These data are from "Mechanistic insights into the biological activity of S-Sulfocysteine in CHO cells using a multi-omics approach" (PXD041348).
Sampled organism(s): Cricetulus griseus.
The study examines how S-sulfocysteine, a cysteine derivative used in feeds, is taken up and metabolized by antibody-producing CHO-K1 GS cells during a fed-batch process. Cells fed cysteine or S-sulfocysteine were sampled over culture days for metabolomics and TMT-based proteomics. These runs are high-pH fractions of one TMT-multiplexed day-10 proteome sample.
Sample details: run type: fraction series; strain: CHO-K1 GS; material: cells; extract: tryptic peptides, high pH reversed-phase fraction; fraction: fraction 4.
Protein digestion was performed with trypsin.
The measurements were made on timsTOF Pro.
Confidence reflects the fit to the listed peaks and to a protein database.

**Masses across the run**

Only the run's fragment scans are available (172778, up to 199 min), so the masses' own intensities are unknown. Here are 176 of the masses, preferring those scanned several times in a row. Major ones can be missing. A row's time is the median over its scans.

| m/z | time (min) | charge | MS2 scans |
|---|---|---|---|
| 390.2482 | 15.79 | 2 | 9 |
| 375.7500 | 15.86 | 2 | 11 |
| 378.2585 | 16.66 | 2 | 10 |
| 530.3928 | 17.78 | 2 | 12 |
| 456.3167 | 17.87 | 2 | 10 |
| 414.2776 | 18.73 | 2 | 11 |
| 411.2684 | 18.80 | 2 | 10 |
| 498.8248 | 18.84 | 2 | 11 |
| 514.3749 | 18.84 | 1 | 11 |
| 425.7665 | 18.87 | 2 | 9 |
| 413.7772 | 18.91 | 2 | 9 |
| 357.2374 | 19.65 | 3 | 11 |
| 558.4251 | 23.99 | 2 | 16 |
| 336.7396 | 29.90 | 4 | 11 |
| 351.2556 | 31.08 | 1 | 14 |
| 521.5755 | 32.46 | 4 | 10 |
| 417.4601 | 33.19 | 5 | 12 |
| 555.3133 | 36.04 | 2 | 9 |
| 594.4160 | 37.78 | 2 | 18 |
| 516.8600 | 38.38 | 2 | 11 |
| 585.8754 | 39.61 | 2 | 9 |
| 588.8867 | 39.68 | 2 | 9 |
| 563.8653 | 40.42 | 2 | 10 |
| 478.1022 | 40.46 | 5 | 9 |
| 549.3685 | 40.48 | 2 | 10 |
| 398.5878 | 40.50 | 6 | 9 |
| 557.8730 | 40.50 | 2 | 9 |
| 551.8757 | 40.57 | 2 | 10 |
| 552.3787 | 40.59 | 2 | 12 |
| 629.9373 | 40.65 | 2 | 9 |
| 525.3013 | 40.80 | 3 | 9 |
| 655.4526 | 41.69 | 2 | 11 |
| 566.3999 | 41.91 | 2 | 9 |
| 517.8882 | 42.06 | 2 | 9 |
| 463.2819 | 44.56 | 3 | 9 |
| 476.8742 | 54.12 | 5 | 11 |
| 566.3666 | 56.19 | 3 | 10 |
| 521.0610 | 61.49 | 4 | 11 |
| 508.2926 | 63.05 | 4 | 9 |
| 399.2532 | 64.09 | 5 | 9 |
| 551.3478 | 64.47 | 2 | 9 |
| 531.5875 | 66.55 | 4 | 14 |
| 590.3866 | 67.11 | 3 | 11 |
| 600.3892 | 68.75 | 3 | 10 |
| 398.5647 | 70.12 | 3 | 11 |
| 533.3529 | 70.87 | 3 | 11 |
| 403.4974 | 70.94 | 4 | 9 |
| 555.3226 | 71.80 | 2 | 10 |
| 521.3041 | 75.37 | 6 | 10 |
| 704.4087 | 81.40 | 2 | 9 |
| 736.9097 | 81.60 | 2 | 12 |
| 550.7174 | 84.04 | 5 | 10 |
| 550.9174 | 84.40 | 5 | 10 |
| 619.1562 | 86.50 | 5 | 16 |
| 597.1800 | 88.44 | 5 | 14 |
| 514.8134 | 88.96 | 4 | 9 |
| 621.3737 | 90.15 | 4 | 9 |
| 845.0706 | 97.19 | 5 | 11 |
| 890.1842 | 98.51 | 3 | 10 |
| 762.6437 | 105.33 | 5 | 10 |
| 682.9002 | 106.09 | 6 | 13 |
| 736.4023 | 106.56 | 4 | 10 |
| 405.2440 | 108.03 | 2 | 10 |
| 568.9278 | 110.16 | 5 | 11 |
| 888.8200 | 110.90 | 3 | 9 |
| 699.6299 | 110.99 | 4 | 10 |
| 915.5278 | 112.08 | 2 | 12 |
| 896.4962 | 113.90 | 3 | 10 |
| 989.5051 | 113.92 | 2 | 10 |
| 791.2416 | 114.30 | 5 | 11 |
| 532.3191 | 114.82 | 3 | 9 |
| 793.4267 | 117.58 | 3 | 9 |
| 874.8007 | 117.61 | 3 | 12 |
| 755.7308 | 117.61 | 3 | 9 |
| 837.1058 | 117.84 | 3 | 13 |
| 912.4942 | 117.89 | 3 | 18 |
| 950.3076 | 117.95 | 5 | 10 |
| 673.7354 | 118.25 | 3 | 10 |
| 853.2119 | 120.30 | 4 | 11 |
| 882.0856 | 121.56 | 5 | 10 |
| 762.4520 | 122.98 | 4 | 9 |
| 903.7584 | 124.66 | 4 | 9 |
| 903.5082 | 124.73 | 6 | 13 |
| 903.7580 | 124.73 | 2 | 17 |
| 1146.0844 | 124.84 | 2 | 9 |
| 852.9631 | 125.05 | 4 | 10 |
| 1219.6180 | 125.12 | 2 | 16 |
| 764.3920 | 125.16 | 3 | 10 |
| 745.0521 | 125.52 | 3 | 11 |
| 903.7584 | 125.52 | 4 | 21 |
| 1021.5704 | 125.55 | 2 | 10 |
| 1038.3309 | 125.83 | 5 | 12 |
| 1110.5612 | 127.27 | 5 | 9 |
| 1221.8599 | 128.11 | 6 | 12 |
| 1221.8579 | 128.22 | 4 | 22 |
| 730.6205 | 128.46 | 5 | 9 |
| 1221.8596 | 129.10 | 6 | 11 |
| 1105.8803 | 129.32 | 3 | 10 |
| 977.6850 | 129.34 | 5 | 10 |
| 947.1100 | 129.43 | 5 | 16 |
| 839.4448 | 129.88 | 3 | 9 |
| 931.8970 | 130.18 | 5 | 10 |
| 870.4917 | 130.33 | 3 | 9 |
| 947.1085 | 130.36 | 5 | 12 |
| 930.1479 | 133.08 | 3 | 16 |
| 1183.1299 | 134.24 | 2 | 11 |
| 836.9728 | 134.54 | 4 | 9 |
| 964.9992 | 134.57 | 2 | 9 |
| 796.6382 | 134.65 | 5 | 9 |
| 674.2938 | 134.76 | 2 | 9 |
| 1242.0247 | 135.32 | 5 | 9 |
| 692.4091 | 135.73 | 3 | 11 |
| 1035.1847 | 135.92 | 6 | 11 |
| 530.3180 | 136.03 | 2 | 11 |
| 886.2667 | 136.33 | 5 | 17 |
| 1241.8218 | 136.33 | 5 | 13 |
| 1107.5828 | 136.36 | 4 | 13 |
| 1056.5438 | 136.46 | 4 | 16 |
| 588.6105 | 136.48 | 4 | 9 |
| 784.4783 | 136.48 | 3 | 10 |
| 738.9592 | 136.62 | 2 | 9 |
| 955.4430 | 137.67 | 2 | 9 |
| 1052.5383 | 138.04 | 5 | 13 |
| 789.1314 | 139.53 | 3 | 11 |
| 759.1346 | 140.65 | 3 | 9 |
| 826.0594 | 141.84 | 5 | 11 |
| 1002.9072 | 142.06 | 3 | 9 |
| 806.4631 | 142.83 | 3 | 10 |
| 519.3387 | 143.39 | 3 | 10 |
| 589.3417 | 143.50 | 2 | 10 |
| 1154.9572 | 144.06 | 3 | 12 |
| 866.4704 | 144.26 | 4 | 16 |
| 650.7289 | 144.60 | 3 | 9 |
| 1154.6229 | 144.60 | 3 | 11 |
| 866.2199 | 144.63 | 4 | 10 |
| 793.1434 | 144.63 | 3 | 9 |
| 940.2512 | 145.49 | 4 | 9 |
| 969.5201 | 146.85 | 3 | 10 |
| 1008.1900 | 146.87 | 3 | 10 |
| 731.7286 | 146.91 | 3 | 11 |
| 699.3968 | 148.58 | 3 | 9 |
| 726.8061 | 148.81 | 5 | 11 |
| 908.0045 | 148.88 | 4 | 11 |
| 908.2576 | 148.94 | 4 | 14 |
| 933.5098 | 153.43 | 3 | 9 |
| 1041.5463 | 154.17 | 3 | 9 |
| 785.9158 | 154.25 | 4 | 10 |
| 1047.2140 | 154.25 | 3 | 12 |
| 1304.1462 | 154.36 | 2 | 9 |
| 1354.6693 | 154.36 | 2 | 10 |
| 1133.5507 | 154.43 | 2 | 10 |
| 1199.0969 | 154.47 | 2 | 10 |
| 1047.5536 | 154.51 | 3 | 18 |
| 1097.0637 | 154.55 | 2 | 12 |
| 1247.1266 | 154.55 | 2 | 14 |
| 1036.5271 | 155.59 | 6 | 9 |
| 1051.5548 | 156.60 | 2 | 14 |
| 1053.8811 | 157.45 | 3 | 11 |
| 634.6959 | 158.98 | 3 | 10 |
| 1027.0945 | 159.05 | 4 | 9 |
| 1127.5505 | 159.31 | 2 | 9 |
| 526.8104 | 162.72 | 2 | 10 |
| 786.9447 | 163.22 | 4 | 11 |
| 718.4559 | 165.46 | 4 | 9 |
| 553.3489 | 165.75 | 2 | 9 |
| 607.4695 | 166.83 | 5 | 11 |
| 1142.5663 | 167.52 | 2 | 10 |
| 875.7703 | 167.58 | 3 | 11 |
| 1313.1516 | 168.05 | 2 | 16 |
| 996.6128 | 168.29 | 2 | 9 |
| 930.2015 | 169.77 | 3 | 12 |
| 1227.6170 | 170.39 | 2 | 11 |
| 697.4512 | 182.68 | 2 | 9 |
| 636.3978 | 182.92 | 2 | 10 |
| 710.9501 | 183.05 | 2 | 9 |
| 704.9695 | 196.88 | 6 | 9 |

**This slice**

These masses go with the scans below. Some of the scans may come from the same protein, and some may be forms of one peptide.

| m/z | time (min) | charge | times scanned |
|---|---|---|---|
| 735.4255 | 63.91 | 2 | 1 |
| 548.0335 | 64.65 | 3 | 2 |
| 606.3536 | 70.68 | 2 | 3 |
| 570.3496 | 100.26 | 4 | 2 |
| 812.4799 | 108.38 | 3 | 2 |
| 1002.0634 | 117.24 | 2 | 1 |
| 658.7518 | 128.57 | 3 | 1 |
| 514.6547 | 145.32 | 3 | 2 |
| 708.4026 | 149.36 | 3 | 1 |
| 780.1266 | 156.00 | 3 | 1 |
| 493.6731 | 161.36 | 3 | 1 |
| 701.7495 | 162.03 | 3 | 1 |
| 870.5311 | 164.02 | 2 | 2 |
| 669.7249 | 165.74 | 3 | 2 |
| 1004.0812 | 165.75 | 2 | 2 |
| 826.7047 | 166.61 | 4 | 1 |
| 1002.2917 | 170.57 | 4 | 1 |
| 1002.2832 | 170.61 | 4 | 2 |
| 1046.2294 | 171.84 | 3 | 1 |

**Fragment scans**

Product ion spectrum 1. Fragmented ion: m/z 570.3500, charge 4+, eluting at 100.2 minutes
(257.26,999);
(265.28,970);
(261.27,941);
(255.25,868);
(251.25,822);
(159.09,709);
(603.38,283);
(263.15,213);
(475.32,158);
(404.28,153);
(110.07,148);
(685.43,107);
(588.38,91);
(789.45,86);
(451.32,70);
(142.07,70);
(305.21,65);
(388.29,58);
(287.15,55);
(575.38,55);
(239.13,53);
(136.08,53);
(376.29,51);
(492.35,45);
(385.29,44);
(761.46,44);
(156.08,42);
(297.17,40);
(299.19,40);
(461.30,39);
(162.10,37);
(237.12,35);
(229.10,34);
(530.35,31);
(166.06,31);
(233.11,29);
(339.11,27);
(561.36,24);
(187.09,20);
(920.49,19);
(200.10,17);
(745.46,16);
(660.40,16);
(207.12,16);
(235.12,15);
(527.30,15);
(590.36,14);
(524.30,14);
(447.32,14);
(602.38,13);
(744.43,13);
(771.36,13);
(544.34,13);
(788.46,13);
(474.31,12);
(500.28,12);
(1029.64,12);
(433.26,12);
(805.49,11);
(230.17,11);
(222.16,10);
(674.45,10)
Marked peaks: 451.32 [y1], 588.38 [y2], 685.43 [y3], 745.46 [y7²⁺], 404.28 [b1], 475.32 [b2], 603.38 [b3], 789.45 [b4], 920.49 [b5], 788.46 [b8-H2O²⁺], 376.29 [a1], 447.32 [a2], 575.38 [a3], 761.46 [a4], 674.45 [int IQK(+304.21)], 805.49 [int MIQK(+304.21)], 110.07 [immonium H], 159.09 [immonium W], 305.21 [cleaved tag]
Best match: (+304.21)-VAQWMIQK(+304.21)PHK(+304.21)
Estimated probability: 99%
Source protein: Adenosine kinase (ADK, P55262)

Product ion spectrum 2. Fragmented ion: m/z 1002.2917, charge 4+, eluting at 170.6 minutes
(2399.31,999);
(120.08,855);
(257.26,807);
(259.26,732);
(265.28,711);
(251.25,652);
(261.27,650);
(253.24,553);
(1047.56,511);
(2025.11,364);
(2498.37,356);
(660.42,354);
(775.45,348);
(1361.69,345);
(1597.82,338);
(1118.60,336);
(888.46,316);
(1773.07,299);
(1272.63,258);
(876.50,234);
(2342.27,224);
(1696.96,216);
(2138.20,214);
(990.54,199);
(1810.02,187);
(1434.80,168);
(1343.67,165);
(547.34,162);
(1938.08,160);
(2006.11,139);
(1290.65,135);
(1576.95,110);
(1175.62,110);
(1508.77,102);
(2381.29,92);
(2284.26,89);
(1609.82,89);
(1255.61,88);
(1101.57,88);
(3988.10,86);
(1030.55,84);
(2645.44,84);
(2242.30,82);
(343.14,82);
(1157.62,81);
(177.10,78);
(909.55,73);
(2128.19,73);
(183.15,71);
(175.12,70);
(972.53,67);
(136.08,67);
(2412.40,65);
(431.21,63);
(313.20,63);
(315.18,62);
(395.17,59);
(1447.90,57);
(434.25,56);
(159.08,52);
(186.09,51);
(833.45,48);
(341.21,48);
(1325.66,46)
Marked peaks: 175.12 [y1], 888.46 [y7], 1434.80 [y9], 1810.02 [y12], 1938.08 [y13], 2025.11 [y14], 2138.20 [y15], 2342.27 [y17], 2399.31 [y18], 2498.37 [y19], 2645.44 [y20], 434.25 [b1], 547.34 [b2], 660.42 [b3], 775.45 [b4], 876.50 [b5], 990.54 [b6], 1047.56 [b7], 1118.60 [b8], 1175.62 [b9], 1290.65 [b10], 1361.69 [b11], 431.21 [y3-NH3], 2381.29 [y18-H2O], 972.53 [b6-H2O], 1030.55 [b7-NH3], 1101.57 [b8-NH3], 1157.62 [b9-H2O], 1272.63 [b10-H2O], 1343.67 [b11-H2O], 186.09 [int GAG], 120.08 [immonium F], 136.08 [immonium Y]
Best match: (+304.21)-EIIDTNGAGDAFVGGFLSQLVYNK(+304.21)PLTEC(+57.02)IR
Estimated probability: 99%
Source protein: Adenosine kinase (ADK, P55262)

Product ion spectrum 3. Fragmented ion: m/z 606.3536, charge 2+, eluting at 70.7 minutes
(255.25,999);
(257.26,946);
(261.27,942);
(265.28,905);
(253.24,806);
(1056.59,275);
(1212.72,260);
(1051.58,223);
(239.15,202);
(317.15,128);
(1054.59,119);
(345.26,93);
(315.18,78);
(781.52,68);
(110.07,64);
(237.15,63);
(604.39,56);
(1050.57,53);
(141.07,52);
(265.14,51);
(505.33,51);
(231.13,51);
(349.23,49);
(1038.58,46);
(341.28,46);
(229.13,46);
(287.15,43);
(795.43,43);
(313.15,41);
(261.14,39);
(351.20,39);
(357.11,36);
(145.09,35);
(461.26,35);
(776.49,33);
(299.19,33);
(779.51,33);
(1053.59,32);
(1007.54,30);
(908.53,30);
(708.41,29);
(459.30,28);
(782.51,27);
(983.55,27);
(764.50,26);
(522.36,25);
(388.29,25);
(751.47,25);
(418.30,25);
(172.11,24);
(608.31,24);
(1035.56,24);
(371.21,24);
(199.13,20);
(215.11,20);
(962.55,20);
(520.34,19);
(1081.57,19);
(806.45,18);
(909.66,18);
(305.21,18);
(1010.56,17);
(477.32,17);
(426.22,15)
Marked peaks: 608.31 [y5], 806.45 [y7], 505.33 [b2], 604.39 [b3], 751.47 [b4], 215.11 [y2-NH3], 305.21 [cleaved tag]
Best match: (+304.21)-TVVFTQGR
Estimated probability: 90%
Source protein: Adenosine kinase (ADK, P55262)

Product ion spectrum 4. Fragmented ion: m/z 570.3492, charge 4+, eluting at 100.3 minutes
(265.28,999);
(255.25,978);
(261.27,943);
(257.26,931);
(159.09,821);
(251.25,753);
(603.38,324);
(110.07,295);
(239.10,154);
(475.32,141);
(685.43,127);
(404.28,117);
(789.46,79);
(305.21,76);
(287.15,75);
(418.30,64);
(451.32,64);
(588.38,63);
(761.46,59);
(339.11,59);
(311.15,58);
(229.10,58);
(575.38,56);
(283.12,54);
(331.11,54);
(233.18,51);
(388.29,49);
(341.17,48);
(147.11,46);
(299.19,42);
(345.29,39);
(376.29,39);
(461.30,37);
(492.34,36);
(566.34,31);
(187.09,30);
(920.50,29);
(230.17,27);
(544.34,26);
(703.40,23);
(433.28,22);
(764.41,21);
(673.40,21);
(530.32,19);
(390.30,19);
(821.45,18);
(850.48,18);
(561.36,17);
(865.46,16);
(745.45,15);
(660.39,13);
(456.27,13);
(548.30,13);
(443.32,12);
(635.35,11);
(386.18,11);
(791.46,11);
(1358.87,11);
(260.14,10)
The same precursor as scan 1 and at about the same time. Shared peaks include that scan's b2, b3, b4, b5, y1, y2, y3 and y7²⁺.
Marked peaks: 451.32 [y1], 588.38 [y2], 685.43 [y3], 1358.87 [y6], 745.45 [y7²⁺], 404.28 [b1], 475.32 [b2], 603.38 [b3], 789.46 [b4], 920.50 [b5], 376.29 [a1], 575.38 [a3], 761.46 [a4], 386.18 [int AQW], 110.07 [immonium H], 159.09 [immonium W], 305.21 [cleaved tag]
Best match: (+304.21)-VAQWMIQK(+304.21)PHK(+304.21)
Estimated probability: 99%
Source protein: Adenosine kinase (ADK, P55262)

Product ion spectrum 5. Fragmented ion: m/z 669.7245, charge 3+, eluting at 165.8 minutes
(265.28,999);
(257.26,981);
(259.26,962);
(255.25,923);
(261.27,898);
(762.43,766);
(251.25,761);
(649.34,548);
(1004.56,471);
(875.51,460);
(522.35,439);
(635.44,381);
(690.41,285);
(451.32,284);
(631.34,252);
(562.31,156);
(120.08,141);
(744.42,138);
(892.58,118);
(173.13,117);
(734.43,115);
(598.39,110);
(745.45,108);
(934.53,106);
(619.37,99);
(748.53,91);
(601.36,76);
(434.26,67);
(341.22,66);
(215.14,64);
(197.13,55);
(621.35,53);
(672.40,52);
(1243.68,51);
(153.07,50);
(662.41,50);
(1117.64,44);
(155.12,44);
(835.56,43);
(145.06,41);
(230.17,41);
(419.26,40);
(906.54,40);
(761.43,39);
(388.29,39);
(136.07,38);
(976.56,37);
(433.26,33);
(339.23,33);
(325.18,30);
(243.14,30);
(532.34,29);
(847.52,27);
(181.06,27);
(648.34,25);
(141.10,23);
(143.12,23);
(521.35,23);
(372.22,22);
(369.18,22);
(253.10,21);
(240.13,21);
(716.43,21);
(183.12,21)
Marked peaks: 451.32 [y1], 598.39 [y2], 745.45 [y3], 419.26 [b1], 532.34 [b2], 619.37 [b3], 690.41 [b4], 934.53 [b6], 601.36 [b3-H2O], 672.40 [b4-H2O], 662.41 [a4], 906.54 [a6], 120.08 [immonium F]
Best match: (+304.21)-NLSAPFISQFFK(+304.21)
Estimated probability: 90%
Source protein: Adenosine kinase (ADK, P55262)

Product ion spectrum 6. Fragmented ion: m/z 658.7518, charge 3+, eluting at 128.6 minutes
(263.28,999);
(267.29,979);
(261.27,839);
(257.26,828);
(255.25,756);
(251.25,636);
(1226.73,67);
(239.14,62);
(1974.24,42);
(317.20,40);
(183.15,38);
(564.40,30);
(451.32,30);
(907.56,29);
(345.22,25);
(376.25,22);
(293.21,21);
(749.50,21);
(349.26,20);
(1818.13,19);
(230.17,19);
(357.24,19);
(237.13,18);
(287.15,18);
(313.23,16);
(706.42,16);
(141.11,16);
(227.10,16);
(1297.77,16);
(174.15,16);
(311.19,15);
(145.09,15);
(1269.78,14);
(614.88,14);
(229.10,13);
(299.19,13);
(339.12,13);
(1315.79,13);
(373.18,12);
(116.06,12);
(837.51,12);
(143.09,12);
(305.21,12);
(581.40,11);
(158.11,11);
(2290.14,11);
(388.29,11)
Marked peaks: 451.32 [y1], 564.40 [y2], 1226.73 [b5], 1297.77 [b6], 1269.78 [a6], 305.21 [cleaved tag]
Best match: (+304.21)-K(+304.21)INFDALLK(+304.21)
Estimated probability: 90%
Source protein: Bax inhibitor 1 (Tmbim6, G3IFT0)

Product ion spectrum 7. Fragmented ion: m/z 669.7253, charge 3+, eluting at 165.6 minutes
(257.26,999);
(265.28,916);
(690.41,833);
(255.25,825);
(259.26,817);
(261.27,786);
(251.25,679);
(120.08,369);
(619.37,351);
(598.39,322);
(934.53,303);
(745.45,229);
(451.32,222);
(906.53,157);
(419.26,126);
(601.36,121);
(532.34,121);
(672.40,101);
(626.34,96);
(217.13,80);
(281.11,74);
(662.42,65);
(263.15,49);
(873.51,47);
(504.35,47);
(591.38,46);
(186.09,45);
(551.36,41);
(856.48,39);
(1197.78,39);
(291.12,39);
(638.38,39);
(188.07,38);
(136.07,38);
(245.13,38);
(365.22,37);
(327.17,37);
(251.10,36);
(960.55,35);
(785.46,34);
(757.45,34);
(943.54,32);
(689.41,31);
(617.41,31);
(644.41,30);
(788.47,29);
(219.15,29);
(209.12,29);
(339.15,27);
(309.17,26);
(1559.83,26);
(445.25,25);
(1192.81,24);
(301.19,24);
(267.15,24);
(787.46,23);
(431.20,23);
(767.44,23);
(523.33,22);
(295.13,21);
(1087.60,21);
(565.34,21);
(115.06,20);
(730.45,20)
The same precursor as scan 5 and at about the same time. The peaks in common include scan 5's b1, b2, b3, b4, b6, y1, y2 and y3.
Marked peaks: 451.32 [y1], 598.39 [y2], 745.45 [y3], 873.51 [y4], 960.55 [y5], 419.26 [b1], 532.34 [b2], 619.37 [b3], 690.41 [b4], 787.46 [b5], 934.53 [b6], 856.48 [y4-NH3], 601.36 [b3-H2O], 672.40 [b4-H2O], 504.35 [a2], 591.38 [a3], 906.53 [a6], 445.25 [int PFIS], 120.08 [immonium F]
Best match: (+304.21)-NLSAPFISQFFK(+304.21)
Estimated probability: 99%
Source protein: Adenosine kinase (ADK, P55262)

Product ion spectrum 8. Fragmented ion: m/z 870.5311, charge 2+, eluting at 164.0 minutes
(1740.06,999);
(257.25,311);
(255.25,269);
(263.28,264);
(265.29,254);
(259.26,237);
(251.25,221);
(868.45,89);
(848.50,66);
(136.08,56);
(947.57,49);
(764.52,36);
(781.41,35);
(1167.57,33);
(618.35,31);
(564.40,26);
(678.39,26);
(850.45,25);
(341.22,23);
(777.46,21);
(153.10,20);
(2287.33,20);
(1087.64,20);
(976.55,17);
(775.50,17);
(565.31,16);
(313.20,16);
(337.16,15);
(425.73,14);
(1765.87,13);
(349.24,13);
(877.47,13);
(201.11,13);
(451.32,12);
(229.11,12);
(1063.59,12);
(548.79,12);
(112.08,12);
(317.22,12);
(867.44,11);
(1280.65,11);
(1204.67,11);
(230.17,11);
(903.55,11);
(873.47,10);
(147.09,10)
Marked peaks: 451.32 [y1], 564.40 [y2], 764.52 [y4], 877.47 [b5], 976.55 [b6], 1063.59 [b7], 1740.06 [prec]
Best match: (+304.21)-GLEC(+57.02)LVSILK(+304.21)
Estimated probability: 90%
Source protein: ADP ribosylation factor guanine nucleotide exchange factor 2 (Arfgef2, A0A8C2MHG9)

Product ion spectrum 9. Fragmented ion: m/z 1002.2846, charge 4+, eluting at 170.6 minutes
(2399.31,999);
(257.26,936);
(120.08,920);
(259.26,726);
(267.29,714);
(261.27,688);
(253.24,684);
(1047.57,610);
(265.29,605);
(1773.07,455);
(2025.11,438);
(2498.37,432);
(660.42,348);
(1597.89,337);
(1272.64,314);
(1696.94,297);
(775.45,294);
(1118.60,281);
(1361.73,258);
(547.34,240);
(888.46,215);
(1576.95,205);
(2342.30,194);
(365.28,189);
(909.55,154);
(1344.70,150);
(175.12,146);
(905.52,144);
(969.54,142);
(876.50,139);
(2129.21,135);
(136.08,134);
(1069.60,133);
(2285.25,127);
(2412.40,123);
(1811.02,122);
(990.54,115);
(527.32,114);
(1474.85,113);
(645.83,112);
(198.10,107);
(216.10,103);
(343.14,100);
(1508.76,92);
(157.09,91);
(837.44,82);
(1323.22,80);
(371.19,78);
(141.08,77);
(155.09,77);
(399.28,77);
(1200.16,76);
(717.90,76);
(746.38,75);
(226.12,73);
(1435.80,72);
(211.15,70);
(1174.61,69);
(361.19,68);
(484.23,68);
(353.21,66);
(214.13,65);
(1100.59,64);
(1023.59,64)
The same precursor as scan 2 and at about the same time. Recurring here: scan 2's b6, b7, b8, y7, y14, y17, y18 and y19.
Marked peaks: 888.46 [y7], 717.90 [y9²⁺], 1597.89 [y10], 1696.94 [y11], 905.52 [y12²⁺], 969.54 [y13²⁺], 2025.11 [y14], 1069.60 [y15²⁺], 2285.25 [y16], 2342.30 [y17], 2399.31 [y18], 1200.16 [y18²⁺], 2498.37 [y19], 1323.22 [y20²⁺], 547.34 [b2], 660.42 [b3], 775.45 [b4], 876.50 [b5], 990.54 [b6], 1047.57 [b7], 1118.60 [b8], 1508.76 [b12], 1100.59 [b8-H2O], 1272.64 [b10-H2O], 216.10 [int TN], 120.08 [immonium F], 136.08 [immonium Y]
Best match: (+304.21)-EIIDTNGAGDAFVGGFLSQLVYNK(+304.21)PLTEC(+57.02)IR
Estimated probability: 99%
Source protein: Adenosine kinase (ADK, P55262)

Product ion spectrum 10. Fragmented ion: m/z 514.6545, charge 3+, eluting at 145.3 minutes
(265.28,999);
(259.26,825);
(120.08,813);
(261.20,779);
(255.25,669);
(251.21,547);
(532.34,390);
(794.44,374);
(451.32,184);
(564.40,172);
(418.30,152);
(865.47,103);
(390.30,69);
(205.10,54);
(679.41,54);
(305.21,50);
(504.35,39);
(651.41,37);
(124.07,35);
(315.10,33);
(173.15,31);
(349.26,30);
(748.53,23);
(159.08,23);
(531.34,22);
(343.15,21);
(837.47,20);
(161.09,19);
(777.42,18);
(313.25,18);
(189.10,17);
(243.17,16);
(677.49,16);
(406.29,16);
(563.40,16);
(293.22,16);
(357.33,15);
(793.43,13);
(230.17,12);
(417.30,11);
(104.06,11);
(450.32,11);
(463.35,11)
Compared with scan 6, this peptide measures about 432.29 Da lighter. Recurring here: scan 6's y1 and y2. Shifted by that mass: scan 6's b5 to 794.44 (b4 here), b6 to 865.47 (b5 here).
Marked peaks: 451.32 [y1], 564.40 [y2], 677.49 [y3], 748.53 [y4], 418.30 [b1], 532.34 [b2], 679.41 [b3], 794.44 [b4], 865.47 [b5], 390.30 [a1], 504.35 [a2], 651.41 [a3], 837.47 [a5], 120.08 [immonium F], 305.21 [cleaved tag]
Best match: (+304.21)-INFDALLK(+304.21)
Estimated probability: 99%
Source protein: Bax inhibitor 1 (Tmbim6, G3IFT0)

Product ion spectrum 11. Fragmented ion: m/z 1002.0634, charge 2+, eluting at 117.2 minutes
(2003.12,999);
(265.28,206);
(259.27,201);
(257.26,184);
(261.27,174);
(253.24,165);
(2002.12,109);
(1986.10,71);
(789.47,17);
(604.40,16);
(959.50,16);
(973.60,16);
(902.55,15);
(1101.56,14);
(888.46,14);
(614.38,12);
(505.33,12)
Marked peaks: 614.38 [y2], 888.46 [y4], 959.50 [y5], 1101.56 [y7], 505.33 [b2], 604.40 [b3], 789.47 [b5], 902.55 [b6], 973.60 [b7], 2003.12 [prec]
Best match: (+304.21)-SLVANLAAANC(+57.02)YK(+304.21)
Estimated probability: 90%
Source protein: Adenosine kinase (ADK, P55262)

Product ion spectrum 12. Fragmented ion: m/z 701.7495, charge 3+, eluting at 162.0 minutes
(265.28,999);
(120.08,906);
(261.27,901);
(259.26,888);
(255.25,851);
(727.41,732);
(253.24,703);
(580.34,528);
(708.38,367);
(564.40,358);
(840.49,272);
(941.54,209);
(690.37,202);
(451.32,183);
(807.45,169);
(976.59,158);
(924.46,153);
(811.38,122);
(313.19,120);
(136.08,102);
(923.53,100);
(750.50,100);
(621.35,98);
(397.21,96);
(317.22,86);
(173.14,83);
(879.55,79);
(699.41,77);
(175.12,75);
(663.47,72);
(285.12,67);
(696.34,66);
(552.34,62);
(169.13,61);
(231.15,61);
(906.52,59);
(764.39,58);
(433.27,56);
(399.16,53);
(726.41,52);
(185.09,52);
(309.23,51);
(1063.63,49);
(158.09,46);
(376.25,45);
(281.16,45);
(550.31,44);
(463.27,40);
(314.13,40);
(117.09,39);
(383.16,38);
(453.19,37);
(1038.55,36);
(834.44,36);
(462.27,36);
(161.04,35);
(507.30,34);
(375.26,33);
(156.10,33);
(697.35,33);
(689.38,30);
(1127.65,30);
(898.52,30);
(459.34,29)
Marked peaks: 451.32 [y1], 564.40 [y2], 663.47 [y3], 750.50 [y4], 879.55 [y5], 976.59 [y6], 1063.63 [y7], 376.25 [b1], 433.27 [b2], 580.34 [b3], 727.41 [b4], 840.49 [b5], 941.54 [b6], 1127.65 [b8], 923.53 [b6-H2O], 552.34 [a3], 699.41 [a4], 314.13 [int SPE], 120.08 [immonium F]
Best match: (+304.21)-AGFFLTVSPESVLK(+304.21)
Estimated probability: 99%
Source protein: Adenosine kinase (ADK, P55262)

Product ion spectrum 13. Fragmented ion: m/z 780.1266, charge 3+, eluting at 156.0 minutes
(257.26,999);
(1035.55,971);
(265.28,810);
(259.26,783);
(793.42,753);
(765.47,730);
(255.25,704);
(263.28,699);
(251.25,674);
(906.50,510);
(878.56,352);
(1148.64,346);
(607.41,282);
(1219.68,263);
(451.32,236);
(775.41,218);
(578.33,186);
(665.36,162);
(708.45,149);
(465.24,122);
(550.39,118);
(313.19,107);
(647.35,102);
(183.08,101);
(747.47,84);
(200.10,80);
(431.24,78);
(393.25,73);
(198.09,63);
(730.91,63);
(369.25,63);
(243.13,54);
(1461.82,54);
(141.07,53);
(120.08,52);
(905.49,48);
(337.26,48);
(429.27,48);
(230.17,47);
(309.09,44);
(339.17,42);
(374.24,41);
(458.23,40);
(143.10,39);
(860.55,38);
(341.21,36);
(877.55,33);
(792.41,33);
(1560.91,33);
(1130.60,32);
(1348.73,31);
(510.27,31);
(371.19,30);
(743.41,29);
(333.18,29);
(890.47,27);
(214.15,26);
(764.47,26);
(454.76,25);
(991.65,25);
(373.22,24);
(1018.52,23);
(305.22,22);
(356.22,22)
Marked peaks: 451.32 [y1], 550.39 [y2], 607.41 [y3], 708.45 [y4], 765.47 [y5], 878.56 [y6], 991.65 [y7], 465.24 [b1], 578.33 [b2], 665.36 [b3], 793.42 [b4], 906.50 [b5], 1035.55 [b6], 1148.64 [b7], 1219.68 [b8], 747.47 [y5-H2O], 374.24 [y5-H2O²⁺], 860.55 [y6-H2O], 764.47 [y12-H2O²⁺], 647.35 [b3-H2O], 775.41 [b4-H2O], 1018.52 [b6-NH3], 200.10 [int AQ], 243.13 [int LE], 371.19 [int QLE], 305.22 [cleaved tag]
Best match: (+304.21)-C(+57.02)ISQLELAQLIGTGVK(+304.21)
Estimated probability: 99%
Source protein: ADP ribosylation factor guanine nucleotide exchange factor 2 (Arfgef2, A0A8C2MHG9)

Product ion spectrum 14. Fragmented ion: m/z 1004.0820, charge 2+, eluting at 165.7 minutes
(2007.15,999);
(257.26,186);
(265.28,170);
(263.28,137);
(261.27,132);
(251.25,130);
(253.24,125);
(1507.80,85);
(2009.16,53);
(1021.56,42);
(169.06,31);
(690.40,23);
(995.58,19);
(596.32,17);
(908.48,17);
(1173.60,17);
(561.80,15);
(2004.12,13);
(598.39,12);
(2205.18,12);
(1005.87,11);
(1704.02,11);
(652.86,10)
Marked peaks: 598.39 [y2], 690.40 [b4], 995.58 [prec-NH3²⁺], 2007.15 [prec]
Best match: (+304.21)-NLSAPFISQFFK(+304.21)
Estimated probability: 60%
Source protein: Adenosine kinase (ADK, P55262), if the peptide is right

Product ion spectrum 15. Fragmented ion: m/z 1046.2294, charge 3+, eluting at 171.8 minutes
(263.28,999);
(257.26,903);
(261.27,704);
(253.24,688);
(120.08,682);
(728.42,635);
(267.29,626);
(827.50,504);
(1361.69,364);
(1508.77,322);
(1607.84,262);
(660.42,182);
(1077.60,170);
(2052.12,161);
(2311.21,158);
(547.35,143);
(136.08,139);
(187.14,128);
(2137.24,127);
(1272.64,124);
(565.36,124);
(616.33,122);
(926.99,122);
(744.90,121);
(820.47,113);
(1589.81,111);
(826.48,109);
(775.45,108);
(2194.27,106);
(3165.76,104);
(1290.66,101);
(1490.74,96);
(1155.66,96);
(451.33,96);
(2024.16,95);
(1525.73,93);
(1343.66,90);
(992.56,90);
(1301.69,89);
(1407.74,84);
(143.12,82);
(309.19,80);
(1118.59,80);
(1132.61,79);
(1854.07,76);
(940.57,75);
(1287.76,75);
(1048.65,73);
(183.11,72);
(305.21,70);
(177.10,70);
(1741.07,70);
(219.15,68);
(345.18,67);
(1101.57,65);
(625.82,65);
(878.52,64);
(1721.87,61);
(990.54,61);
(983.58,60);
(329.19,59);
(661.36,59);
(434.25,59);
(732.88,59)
Against scan 9, this peptide measures about 869.44 Da lighter. The peaks in common include scan 9's b3, b4, b6, b8 and b12. Shifted by that mass: scan 9's y11 to 827.50 (y4 here), y14 to 1155.66 (y7 here).
Marked peaks: 451.33 [y1], 565.36 [y2], 728.42 [y3], 827.50 [y4], 940.57 [y5], 1155.66 [y7], 434.25 [b1], 660.42 [b3], 775.45 [b4], 990.54 [b6], 1118.59 [b8], 1290.66 [b10], 1361.69 [b11], 1508.77 [b12], 1607.84 [b13], 1721.87 [b15], 547.35 [y2-H2O], 1101.57 [b8-NH3], 1272.64 [b10-H2O], 1343.66 [b11-H2O], 1490.74 [b12-H2O], 1589.81 [b13-H2O], 120.08 [immonium F], 136.08 [immonium Y], 305.21 [cleaved tag]
Best match: (+304.21)-EIIDTNGAGDAFVGGFLSQLVYNK(+304.21)
Estimated probability: 99%
Source protein: Adenosine kinase (ADK, P55262)

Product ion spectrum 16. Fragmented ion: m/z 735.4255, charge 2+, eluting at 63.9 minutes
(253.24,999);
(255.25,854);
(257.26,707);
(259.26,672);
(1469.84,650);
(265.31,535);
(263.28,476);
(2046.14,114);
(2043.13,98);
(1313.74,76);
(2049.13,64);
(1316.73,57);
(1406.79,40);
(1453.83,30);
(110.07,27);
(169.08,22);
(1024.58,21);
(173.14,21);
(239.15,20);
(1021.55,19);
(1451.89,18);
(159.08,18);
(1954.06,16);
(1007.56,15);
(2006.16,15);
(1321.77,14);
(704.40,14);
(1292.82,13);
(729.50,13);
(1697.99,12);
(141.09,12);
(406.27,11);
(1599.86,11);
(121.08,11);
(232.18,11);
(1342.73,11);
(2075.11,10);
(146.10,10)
Marked peaks: no assignments
Best match: unassigned

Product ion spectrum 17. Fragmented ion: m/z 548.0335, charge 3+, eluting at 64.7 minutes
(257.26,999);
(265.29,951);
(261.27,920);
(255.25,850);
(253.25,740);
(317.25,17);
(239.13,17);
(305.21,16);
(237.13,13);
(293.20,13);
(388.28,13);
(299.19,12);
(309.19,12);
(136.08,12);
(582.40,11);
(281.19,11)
Marked peaks: 305.21 [cleaved tag]
Best match: (+304.21)-K(+304.21)AQALAK(+304.21)
Estimated probability: 60%
Source protein: Adenosine kinase (ADK, P55262), if the peptide is right

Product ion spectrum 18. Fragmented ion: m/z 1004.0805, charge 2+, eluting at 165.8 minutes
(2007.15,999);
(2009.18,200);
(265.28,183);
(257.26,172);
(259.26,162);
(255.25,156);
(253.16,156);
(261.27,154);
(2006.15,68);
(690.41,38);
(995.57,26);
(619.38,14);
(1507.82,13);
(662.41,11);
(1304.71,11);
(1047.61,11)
Marked peaks: 619.38 [b3], 690.41 [b4], 1047.61 [b7], 662.41 [a4], 995.57 [prec-NH3²⁺], 2007.15 [prec]
Best match: (+304.21)-NLSAPFISQFFK(+304.21)
Estimated probability: 80%
Source protein: Adenosine kinase (ADK, P55262), if the peptide is right

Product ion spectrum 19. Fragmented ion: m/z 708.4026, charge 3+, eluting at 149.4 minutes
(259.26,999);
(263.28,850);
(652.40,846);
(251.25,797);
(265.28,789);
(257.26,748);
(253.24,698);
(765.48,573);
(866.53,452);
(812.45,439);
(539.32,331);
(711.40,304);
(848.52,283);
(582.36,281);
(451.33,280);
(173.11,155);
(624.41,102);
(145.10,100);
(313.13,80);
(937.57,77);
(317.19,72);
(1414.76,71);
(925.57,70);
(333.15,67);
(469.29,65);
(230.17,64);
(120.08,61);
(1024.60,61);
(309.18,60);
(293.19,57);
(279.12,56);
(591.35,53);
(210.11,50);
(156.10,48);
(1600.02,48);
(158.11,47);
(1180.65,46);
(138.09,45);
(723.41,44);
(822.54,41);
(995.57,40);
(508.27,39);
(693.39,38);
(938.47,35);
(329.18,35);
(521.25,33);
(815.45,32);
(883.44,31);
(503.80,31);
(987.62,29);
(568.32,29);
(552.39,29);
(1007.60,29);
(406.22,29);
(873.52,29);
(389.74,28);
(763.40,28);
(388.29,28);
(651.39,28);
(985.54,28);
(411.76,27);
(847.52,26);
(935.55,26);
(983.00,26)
Marked peaks: 451.33 [y1], 582.36 [y2], 711.40 [y3], 812.45 [y4], 539.32 [b2], 652.40 [b3], 765.48 [b4], 866.53 [b5], 937.57 [b6], 1024.60 [b7], 693.39 [y3-H2O], 848.52 [b5-H2O], 1180.65 [b9-H2O], 624.41 [a3], 120.08 [immonium F]
Best match: (+304.21)-FSLLTASSSITEMK(+304.21)
Estimated probability: 99%
Source protein: ADP ribosylation factor guanine nucleotide exchange factor 2 (Arfgef2, A0A8C2MHG9)

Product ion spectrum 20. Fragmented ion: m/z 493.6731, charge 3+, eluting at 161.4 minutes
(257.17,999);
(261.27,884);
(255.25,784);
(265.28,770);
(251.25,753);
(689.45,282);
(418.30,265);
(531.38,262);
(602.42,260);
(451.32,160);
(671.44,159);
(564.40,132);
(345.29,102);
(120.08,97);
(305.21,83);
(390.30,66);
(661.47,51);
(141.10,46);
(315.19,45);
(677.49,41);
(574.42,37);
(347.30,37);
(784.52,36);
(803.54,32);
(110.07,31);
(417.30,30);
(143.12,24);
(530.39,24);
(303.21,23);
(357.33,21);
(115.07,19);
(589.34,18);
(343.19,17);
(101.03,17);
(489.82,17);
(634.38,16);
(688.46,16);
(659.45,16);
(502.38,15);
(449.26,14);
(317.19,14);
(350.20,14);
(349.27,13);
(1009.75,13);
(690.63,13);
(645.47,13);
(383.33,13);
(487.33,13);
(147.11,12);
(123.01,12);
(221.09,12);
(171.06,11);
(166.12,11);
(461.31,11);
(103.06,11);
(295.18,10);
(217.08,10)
Marked peaks: 451.32 [y1], 564.40 [y2], 677.49 [y3], 418.30 [b1], 531.38 [b2], 602.42 [b3], 689.45 [b4], 671.44 [b4-H2O], 784.52 [b5-H2O], 390.30 [a1], 574.42 [a3]
Best match: (+304.21)-LLASLLIK(+304.21)
Estimated probability: 45%
Not ruled out: (+304.21)-LLASILLK(+304.21) (45%)
Source protein: ADP ribosylation factor guanine nucleotide exchange factor 2 (Arfgef2, A0A8C2MHG9)

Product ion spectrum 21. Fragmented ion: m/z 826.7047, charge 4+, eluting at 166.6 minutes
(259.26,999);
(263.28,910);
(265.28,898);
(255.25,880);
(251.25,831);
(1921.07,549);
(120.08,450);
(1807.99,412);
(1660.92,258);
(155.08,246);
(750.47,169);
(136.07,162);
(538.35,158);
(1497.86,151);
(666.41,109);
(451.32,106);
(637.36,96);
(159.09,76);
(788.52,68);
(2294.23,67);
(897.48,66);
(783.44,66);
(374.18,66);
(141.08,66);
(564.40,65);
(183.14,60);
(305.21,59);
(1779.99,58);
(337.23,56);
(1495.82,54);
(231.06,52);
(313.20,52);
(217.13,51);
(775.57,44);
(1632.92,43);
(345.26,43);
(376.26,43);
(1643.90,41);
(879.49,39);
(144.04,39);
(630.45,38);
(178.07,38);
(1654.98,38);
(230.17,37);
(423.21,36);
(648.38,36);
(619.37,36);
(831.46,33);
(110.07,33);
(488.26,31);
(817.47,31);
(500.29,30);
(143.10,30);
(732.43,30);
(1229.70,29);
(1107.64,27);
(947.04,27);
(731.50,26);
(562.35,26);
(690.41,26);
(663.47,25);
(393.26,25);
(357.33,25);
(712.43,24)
Marked peaks: 451.32 [y1], 538.35 [y2], 666.41 [y3], 897.48 [y5], 1643.90 [y11], 376.26 [b1], 637.36 [b3], 879.49 [b5], 1497.86 [b8], 1660.92 [b9], 1807.99 [b10], 1921.07 [b11], 2294.23 [b14], 732.43 [b4-H2O], 1632.92 [a9], 1779.99 [a10], 619.37 [int ADK(+304.21)], 120.08 [immonium F], 136.07 [immonium Y], 305.21 [cleaved tag]
Best match: (+304.21)-ANFIEADK(+304.21)YFLPFELAC(+57.02)QSK(+304.21)
Estimated probability: 99%
Source protein: ADP ribosylation factor guanine nucleotide exchange factor 2 (Arfgef2, A0A8C2MHG9)

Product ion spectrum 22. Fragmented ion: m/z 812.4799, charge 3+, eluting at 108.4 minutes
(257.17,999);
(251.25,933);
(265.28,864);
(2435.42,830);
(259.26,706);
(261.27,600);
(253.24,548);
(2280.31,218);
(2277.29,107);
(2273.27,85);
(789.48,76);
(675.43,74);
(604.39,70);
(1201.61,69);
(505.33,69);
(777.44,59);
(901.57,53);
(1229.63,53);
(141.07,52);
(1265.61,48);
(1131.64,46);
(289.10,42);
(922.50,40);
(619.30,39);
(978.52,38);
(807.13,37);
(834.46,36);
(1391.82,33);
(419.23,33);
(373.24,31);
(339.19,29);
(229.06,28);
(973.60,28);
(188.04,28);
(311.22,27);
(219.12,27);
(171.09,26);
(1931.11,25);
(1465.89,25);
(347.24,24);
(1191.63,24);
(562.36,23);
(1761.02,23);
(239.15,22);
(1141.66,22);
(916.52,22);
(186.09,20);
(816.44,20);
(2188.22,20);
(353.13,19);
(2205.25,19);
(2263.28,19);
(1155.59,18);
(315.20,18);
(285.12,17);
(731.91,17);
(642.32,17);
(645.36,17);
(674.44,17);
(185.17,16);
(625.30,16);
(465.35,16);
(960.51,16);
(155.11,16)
Against scan 11, this peptide measures about 432.31 Da heavier. Shared peaks include that scan's b2, b3, b5 and b7. Shifted by that mass: scan 11's y5 to 1391.82 (y6 here).
Marked peaks: 1391.82 [y6], 731.91 [y7²⁺], 1761.02 [y10], 916.52 [y11²⁺], 1931.11 [y12], 505.33 [b2], 604.39 [b3], 675.43 [b4], 789.48 [b5], 973.60 [b7], 2435.42 [prec]
Best match: (+304.21)-SLVANLAAANC(+57.02)YK(+304.21)K(+304.21)
Estimated probability: 90%
Source protein: Adenosine kinase (ADK, P55262)

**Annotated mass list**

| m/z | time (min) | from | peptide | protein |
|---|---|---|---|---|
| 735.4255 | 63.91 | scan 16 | unlabelled | - |
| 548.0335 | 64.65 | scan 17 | (+304.21)-K(+304.21)AQALAK(+304.21) (uncertain) | ADK, if the peptide is right |
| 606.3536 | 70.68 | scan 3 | (+304.21)-TVVFTQGR | ADK |
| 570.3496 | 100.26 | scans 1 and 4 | (+304.21)-VAQWMIQK(+304.21)PHK(+304.21) | ADK |
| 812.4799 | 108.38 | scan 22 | (+304.21)-SLVANLAAANC(+57.02)YK(+304.21)K(+304.21) | ADK |
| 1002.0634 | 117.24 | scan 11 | (+304.21)-SLVANLAAANC(+57.02)YK(+304.21) | ADK |
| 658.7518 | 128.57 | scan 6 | (+304.21)-K(+304.21)INFDALLK(+304.21) | Tmbim6 |
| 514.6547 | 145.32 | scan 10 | (+304.21)-INFDALLK(+304.21) | Tmbim6 |
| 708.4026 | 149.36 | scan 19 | (+304.21)-FSLLTASSSITEMK(+304.21) | Arfgef2 |
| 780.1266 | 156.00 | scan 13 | (+304.21)-C(+57.02)ISQLELAQLIGTGVK(+304.21) | Arfgef2 |
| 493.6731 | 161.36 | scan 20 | (+304.21)-LLASLLIK(+304.21) (I or L uncertain) | Arfgef2 |
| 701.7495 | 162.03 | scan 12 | (+304.21)-AGFFLTVSPESVLK(+304.21) | ADK |
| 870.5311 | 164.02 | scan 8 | (+304.21)-GLEC(+57.02)LVSILK(+304.21) | Arfgef2 |
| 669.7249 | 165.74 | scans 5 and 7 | (+304.21)-NLSAPFISQFFK(+304.21) | ADK |
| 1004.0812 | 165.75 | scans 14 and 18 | (+304.21)-NLSAPFISQFFK(+304.21) (uncertain) | ADK, if the peptide is right |
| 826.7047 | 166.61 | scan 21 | (+304.21)-ANFIEADK(+304.21)YFLPFELAC(+57.02)QSK(+304.21) | Arfgef2 |
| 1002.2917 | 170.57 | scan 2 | (+304.21)-EIIDTNGAGDAFVGGFLSQLVYNK(+304.21)PLTEC(+57.02)IR | ADK |
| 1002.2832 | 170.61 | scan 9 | (+304.21)-EIIDTNGAGDAFVGGFLSQLVYNK(+304.21)PLTEC(+57.02)IR | ADK |
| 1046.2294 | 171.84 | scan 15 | (+304.21)-EIIDTNGAGDAFVGGFLSQLVYNK(+304.21) | ADK |

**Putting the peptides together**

- Scans 1, 2, 3, 4, 5, 7, 9, 11, 12, 15 and 22: 8 peptides of Adenosine kinase (ADK, P55262). These scans cover residues 88-98, 149-162, 184-197, 212-223, 277-284 and 307-337 of its 361 residues. Scans 14, 17 and 18 may belong here too.
- Scans 6 and 10: 2 peptides of Bax inhibitor 1 (Tmbim6, G3IFT0). These scans cover residues 7-15 of its 237 residues.
- Scans 8, 13, 19, 20 and 21: 5 peptides of ADP ribosylation factor guanine nucleotide exchange factor 2 (Arfgef2, A0A8C2MHG9). These scans cover residues 60-79, 570-579, 958-971, 1002-1017 and 1552-1559 of its 1792 residues.